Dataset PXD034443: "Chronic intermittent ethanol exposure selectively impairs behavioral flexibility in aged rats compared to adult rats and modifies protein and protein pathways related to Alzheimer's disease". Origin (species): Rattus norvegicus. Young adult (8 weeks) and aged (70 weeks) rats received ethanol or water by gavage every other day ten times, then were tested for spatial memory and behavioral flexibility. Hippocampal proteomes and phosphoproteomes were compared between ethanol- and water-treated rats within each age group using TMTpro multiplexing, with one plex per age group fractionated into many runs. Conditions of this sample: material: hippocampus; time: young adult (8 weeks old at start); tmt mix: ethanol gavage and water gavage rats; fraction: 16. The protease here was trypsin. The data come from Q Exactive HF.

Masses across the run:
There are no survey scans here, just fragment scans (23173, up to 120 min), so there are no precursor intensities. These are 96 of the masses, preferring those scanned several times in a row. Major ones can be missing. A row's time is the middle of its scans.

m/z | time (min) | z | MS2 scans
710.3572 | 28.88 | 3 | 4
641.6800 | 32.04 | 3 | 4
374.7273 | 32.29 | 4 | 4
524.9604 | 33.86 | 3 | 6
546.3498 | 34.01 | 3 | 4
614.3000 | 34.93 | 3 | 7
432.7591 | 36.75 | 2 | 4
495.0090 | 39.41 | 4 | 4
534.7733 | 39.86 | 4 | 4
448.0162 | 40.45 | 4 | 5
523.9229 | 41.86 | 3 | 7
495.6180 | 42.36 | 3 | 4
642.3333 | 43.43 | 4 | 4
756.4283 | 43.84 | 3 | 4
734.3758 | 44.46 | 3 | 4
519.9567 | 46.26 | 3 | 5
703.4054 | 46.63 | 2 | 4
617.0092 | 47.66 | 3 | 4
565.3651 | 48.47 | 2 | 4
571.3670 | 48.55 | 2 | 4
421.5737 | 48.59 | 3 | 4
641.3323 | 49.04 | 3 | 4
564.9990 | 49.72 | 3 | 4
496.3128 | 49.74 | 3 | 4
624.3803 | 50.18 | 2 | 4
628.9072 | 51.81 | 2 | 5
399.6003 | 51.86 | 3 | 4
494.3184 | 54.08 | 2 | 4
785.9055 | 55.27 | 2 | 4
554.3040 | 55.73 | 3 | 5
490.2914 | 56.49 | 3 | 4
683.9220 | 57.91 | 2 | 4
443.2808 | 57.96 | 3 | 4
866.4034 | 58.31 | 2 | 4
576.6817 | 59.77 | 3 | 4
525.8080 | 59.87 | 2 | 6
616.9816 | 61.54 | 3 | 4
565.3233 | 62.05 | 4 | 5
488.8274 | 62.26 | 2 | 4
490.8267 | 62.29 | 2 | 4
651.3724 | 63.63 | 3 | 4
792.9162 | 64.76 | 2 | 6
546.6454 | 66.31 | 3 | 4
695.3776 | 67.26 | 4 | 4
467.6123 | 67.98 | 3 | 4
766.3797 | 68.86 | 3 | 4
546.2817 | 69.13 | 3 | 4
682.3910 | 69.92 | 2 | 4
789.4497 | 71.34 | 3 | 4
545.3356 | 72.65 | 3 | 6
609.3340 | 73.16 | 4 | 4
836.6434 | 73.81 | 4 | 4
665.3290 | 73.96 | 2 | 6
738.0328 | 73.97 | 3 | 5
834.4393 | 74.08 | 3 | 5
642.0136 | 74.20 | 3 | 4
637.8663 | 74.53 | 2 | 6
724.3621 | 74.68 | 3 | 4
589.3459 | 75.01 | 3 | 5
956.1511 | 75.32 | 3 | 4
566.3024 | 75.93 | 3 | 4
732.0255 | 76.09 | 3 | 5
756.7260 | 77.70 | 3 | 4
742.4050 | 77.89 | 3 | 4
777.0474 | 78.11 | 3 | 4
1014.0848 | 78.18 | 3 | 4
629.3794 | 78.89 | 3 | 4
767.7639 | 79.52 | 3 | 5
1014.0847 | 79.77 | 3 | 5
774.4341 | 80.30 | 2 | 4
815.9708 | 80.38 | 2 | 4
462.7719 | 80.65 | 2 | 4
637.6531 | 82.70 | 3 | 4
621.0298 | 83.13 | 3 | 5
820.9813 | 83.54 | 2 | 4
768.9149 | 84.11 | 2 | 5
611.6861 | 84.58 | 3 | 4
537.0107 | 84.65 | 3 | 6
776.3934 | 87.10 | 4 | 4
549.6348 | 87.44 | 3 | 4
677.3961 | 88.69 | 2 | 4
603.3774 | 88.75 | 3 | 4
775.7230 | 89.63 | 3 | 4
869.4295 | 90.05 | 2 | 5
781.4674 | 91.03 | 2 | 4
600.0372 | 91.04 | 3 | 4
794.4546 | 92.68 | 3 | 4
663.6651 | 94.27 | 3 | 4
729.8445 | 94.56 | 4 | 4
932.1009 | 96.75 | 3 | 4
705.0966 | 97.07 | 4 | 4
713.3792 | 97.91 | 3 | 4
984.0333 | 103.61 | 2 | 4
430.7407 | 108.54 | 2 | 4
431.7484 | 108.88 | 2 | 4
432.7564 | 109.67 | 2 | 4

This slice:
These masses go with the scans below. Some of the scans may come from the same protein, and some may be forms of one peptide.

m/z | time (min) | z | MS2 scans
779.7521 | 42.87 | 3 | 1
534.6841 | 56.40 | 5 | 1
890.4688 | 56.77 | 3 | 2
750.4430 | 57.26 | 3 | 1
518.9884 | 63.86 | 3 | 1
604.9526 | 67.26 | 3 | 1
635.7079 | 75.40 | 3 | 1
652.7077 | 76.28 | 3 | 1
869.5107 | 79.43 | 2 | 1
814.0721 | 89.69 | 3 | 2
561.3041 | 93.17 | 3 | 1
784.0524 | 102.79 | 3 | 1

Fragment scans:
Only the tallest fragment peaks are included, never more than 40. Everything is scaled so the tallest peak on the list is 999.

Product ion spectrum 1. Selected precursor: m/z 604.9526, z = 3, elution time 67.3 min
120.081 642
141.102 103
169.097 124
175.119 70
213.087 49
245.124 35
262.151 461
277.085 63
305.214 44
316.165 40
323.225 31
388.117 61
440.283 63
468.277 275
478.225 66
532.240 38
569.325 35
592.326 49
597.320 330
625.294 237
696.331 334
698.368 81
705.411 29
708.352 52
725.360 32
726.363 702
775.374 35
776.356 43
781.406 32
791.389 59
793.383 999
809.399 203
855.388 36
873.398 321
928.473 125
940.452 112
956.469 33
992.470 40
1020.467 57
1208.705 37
Assignment: [TMTpro]-YEEM[Oxidation]FPAFTDSR (prob. 99%)
Protein: Beta-soluble NSF attachment protein (Napb, P85969)
Peak identities:
120.08,F immonium
141.10,int PA-CO
169.10,int PA
175.12,y1
245.12,y2-NH3
262.15,y2
277.09,int EM[Oxidation]
305.21,cleaved tag
316.17,int FPA
440.28,a1
468.28,b1
478.23,y4
532.24,int PAFTD
569.33,a2
597.32,b2
625.29,y5
696.33,y6
698.37,a3
708.35,b3-H2O
726.36,b3
775.37,y7-H2O
776.36,y7-NH3
793.38,y7
809.40,b4-CH4SO
855.39,b4-H2O
873.40,b4
940.45,y8
956.47,b5-CH4SO
992.47,a5
1020.47,b5

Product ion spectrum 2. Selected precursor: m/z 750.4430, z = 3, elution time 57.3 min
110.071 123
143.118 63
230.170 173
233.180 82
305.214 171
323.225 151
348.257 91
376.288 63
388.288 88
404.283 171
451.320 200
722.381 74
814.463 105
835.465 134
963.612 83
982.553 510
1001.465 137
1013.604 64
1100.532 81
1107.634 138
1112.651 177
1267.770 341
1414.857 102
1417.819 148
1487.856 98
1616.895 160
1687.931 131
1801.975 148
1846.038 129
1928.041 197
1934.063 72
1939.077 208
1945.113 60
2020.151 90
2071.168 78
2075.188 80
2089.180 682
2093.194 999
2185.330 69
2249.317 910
Assignment: [TMTpro]-VTC[Carbamidomethyl]GIK[TMTpro]PASFEK[TMTpro] (prob. 99%)
Protein: non-specific serine/threonine protein kinase (Wnk2, A0A0G2KAS8)
Peak identities:
305.21,cleaved tag
376.29,a1
404.28,b1
451.32,y1
722.38,b4
814.46,y4
835.47,b5
982.55,y6
1267.77,b6
1414.86,y7
1846.04,y11
2249.32,parent

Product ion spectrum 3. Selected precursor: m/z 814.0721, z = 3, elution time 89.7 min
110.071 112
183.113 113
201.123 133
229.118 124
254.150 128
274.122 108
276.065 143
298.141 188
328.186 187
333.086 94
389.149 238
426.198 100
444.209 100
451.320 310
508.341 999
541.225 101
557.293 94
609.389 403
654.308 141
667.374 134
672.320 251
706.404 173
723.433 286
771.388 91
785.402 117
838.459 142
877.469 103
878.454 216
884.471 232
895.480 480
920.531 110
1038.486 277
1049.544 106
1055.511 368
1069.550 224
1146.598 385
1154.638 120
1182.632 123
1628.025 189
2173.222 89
Assignment: ISAEGVDIVLDC[Carbamidomethyl]LC[Carbamidomethyl]GDNTGK[TMTpro] (prob. 99%)
Protein: Vesicle amine transport 1-like (Vat1l, M0R3N4)
Peak identities:
183.11,b2-H2O
201.12,b2
229.12,int DI
254.15,b3-H2O
274.12,int C[Carbamidomethyl]L
276.07,int DC[Carbamidomethyl]
328.19,int VDI
333.09,int C[Carbamidomethyl]GD
389.15,int LDC[Carbamidomethyl]
451.32,y1
508.34,y2
557.29,b6
609.39,y3
654.31,b7-H2O
672.32,b7
706.40,y4-NH3
723.43,y4
785.40,b8
838.46,y5
877.47,y6-H2O
878.45,y6-NH3
884.47,b9
895.48,y6
1038.49,y7-NH3
1055.51,y7

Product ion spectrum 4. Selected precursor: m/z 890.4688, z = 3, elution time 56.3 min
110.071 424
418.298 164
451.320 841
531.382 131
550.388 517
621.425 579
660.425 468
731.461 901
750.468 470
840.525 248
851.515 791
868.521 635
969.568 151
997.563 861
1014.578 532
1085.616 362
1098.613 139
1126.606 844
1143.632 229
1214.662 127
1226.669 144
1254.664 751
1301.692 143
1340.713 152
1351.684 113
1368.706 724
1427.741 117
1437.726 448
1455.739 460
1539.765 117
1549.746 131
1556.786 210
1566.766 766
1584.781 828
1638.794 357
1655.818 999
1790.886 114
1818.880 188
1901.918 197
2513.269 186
Assignment: [TMTpro]-LLEAHEEQNSEAYTEAVK[TMTpro] (prob. 99%)
Protein: Beta-soluble NSF attachment protein (Napb, P85969)
Peak identities:
110.07,H immonium
418.30,b1
451.32,y1
531.38,b2
550.39,y2
621.43,y3
660.43,b3
731.46,b4
750.47,y4
840.53,a5
851.52,y5
868.52,b5
969.57,a6
997.56,b6
1014.58,y6
1085.62,y7
1098.61,a7
1126.61,b7
1214.66,y8
1226.67,a8
1254.66,b8
1301.69,y9
1340.71,a9
1351.68,b9-NH3
1368.71,b9
1427.74,a10
1437.73,b10-H2O
1455.74,b10
1556.79,a11
1566.77,b11-H2O
1584.78,b11
1638.79,b12-NH3
1655.82,b12
1790.89,a13
1818.88,b13
1901.92,b14-H2O

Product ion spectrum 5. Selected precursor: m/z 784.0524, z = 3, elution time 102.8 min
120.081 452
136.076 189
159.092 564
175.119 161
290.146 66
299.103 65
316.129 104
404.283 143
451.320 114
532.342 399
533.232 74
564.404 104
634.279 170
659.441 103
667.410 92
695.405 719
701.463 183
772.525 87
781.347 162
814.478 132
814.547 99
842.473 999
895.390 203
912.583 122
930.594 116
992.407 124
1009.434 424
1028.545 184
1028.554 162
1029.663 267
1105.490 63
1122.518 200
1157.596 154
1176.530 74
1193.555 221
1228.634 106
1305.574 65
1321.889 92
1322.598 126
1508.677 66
Assignment: [TMTpro]-VQYFWEALNNFTNEDR (prob. 99%)
Protein: E3 ubiquitin-protein ligase HECTD3 (Hectd3, F1LVZ9)
Peak identities:
120.08,F immonium
136.08,Y immonium
159.09,W immonium
175.12,y1
290.15,y2
316.13,int WE
404.28,b1
532.34,b2
533.23,y4
634.28,y5
667.41,a3
695.41,b3
781.35,y6
814.48,a4
842.47,b4
895.39,y7
992.41,y8-NH3
1009.43,y8
1028.55,b5
1105.49,y9-NH3
1122.52,y9
1157.60,b6
1176.53,y10-NH3
1193.56,y10
1228.63,b7
1305.57,y11-NH3
1322.60,y11
1508.68,y12

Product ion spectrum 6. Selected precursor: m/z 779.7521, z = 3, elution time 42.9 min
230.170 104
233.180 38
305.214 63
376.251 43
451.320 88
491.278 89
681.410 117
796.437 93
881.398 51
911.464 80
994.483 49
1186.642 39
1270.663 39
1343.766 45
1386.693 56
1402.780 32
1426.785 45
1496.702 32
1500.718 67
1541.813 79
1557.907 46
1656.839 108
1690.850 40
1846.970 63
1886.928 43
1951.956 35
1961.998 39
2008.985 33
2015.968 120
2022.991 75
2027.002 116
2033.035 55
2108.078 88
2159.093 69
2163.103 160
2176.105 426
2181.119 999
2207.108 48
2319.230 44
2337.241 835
Assignment: [TMTpro]-ADC[Carbamidomethyl]ETLK[TMTpro]DDTEK[TMTpro] (prob. 99%)
Protein: Band 4.1-like protein 5 (Epb41l5, Q5FVG2)
Peak identities:
305.21,cleaved tag
376.25,b1
451.32,y1
491.28,b2
681.41,y3
796.44,y4
881.40,b5
911.46,y5
994.48,b6
1343.77,y6
1426.79,b7
1541.81,b8
1557.91,y8
1656.84,b9
1846.97,y10
1886.93,b11
1962.00,y11
2337.24,parent

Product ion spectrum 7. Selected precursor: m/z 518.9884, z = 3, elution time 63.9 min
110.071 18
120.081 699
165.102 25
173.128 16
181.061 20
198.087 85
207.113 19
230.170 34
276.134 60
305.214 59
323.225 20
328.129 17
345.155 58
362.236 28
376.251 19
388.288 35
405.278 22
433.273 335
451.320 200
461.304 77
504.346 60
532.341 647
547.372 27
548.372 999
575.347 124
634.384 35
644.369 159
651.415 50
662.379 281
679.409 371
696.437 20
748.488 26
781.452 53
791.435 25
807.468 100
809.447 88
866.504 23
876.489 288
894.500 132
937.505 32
Assignment: [TMTpro]-QVFQSLPK[TMTpro] (prob. 99%)
Protein: Mitochondrial import inner membrane translocase subunit TIM14 (Dnajc19, A6IHT6)
Peak identities:
120.08,F immonium
276.13,int FQ
305.21,cleaved tag
405.28,a1
433.27,b1
451.32,y1
504.35,a2
532.34,b2
548.37,y2
651.42,a3
662.38,b3-NH3
679.41,b3
748.49,y4
807.47,b4
866.50,a5
876.49,b5-H2O
894.50,b5

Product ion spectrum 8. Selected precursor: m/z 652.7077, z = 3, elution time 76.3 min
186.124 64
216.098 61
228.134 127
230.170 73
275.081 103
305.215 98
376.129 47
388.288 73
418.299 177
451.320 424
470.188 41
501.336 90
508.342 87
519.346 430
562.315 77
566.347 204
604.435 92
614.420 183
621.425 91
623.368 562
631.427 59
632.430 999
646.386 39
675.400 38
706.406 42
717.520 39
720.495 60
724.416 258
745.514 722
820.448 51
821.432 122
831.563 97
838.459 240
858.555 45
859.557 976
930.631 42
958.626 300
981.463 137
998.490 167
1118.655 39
Assignment: [TMTpro]-LTILNVC[Carbamidomethyl]NTGDK[TMTpro] (prob. 99%)
Protein: non-specific serine/threonine protein kinase (Wnk2, A0A0G2KAS8)
Peak identities:
216.10,int NT
228.13,int LN
275.08,int C[Carbamidomethyl]N
305.22,cleaved tag
376.13,int C[Carbamidomethyl]NT
418.30,b1
451.32,y1
501.34,b2-H2O
519.35,b2
566.35,y2
604.44,a3
614.42,b3-H2O
623.37,y3
632.43,b3
706.41,y4-H2O
717.52,a4
724.42,y4
745.51,b4
820.45,y5-H2O
821.43,y5-NH3
831.56,a5
838.46,y5
859.56,b5
930.63,a6
958.63,b6
981.46,y6-NH3
998.49,y6
1118.66,b7

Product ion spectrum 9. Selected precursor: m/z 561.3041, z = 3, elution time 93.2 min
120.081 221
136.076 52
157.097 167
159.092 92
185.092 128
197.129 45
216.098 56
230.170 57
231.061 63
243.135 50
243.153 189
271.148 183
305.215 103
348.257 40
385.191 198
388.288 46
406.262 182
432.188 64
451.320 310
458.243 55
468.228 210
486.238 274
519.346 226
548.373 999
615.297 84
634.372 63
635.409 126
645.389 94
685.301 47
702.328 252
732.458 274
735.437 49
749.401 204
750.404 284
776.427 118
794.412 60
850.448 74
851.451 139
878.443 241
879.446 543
Assignment: unknown

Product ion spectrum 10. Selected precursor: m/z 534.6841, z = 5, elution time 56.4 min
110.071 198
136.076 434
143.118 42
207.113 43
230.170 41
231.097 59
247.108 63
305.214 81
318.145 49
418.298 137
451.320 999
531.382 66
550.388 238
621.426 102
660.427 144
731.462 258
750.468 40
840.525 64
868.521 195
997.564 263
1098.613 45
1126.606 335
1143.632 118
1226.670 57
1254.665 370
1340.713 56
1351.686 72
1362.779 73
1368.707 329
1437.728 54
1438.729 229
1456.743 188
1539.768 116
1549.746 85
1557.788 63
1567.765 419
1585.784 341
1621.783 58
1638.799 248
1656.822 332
The same neutral mass as scan 4, at another charge and at about the same time. Shared peaks include scan 4's b6, b7, b8, b9, y1, y2, y3 and y4.
Assignment: [TMTpro]-LLEAHEEQNSEAYTEAVK[TMTpro] (prob. 99%)
Protein: Beta-soluble NSF attachment protein (Napb, P85969)
Peak identities:
110.07,H immonium
136.08,Y immonium
231.10,int TE
305.21,cleaved tag
418.30,b1
451.32,y1
531.38,b2
550.39,y2
621.43,y3
660.43,b3
731.46,b4
750.47,y4
840.53,a5
868.52,b5
997.56,b6
1098.61,a7
1126.61,b7
1226.67,a8
1254.67,b8
1340.71,a9
1351.69,b9-NH3
1368.71,b9
1437.73,b10-H2O
1567.77,b11-NH3
1638.80,b12-NH3

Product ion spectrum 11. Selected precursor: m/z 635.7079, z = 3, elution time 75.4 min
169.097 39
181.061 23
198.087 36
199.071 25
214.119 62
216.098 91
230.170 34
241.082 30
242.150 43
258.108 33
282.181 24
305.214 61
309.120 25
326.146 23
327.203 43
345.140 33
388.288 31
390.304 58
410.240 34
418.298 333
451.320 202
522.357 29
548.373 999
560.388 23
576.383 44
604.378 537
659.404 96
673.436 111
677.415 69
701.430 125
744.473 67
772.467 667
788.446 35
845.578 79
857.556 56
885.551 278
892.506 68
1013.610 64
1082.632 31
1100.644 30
Assignment: [TMTpro]-IWPALQSQEPK[TMTpro] (prob. 99%)
Protein: non-specific serine/threonine protein kinase (Wnk2, A0A0G2KAS8)
Peak identities:
169.10,int PA
198.09,int QS-H2O
216.10,int QS
242.15,int LQ
258.11,int QE
282.18,int PAL
305.21,cleaved tag
345.14,int SQE
390.30,a1
410.24,int PALQ
418.30,b1
451.32,y1
548.37,y2
576.38,a2
604.38,b2
659.40,y3-H2O
673.44,a3
677.42,y3
701.43,b3
744.47,a4
772.47,b4
788.45,y4-NH3
857.56,a5
885.55,b5
892.51,y5
1013.61,b6
1082.63,b7-H2O
1100.64,b7

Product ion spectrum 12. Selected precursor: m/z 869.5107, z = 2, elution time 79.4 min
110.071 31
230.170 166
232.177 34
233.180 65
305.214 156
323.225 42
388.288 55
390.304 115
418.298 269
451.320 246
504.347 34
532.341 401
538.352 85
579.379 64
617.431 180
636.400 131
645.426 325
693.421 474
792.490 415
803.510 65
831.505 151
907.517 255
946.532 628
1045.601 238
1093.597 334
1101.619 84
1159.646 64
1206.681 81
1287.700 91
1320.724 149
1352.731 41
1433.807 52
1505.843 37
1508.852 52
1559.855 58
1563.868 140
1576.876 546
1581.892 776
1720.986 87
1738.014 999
Assignment: [TMTpro]-LNIWDVGGQK[TMTpro] (prob. 99%)
Protein: ADP-ribosylation factor-like protein 2 (Arl2, O08697)
Peak identities:
305.21,cleaved tag
390.30,a1
418.30,b1
451.32,y1
504.35,a2
532.34,b2
579.38,y2
617.43,a3
636.40,y3
645.43,b3
693.42,y4
792.49,y5
803.51,a4
831.51,b4
907.52,y6
946.53,b5
1045.60,b6
1093.60,y7
1159.65,b8
1206.68,y8
1287.70,b9
1320.72,y9
1738.01,parent

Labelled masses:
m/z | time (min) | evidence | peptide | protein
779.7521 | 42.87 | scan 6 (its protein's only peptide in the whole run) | [TMTpro]-ADC[Carbamidomethyl]ETLK[TMTpro]DDTEK[TMTpro] | Epb41l5 (rests on one peptide)
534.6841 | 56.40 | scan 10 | [TMTpro]-LLEAHEEQNSEAYTEAVK[TMTpro] | Napb
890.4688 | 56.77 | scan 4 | [TMTpro]-LLEAHEEQNSEAYTEAVK[TMTpro] | Napb
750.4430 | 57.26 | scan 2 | [TMTpro]-VTC[Carbamidomethyl]GIK[TMTpro]PASFEK[TMTpro] | Wnk2
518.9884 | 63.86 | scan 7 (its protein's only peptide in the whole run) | [TMTpro]-QVFQSLPK[TMTpro] | Dnajc19 (rests on one peptide)
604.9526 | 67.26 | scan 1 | [TMTpro]-YEEM[Oxidation]FPAFTDSR | Napb
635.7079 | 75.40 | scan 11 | [TMTpro]-IWPALQSQEPK[TMTpro] | Wnk2
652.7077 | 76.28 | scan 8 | [TMTpro]-LTILNVC[Carbamidomethyl]NTGDK[TMTpro] | Wnk2
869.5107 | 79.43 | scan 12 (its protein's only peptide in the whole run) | [TMTpro]-LNIWDVGGQK[TMTpro] | Arl2 (rests on one peptide)
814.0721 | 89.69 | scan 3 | ISAEGVDIVLDC[Carbamidomethyl]LC[Carbamidomethyl]GDNTGK[TMTpro] | Vat1l
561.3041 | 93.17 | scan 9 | unassigned | -
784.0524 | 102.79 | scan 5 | [TMTpro]-VQYFWEALNNFTNEDR | Hectd3

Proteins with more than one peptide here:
- Scans 1, 4 and 10: 2 peptides of Beta-soluble NSF attachment protein (Napb, P85969). These scans cover residues 227-238 and 246-263 of its 297 residues.
- Scans 2, 8 and 11: 3 peptides of non-specific serine/threonine protein kinase (Wnk2, A0A0G2KAS8). These scans cover residues 409-420, 546-556 and 1141-1152 of its 2153 residues.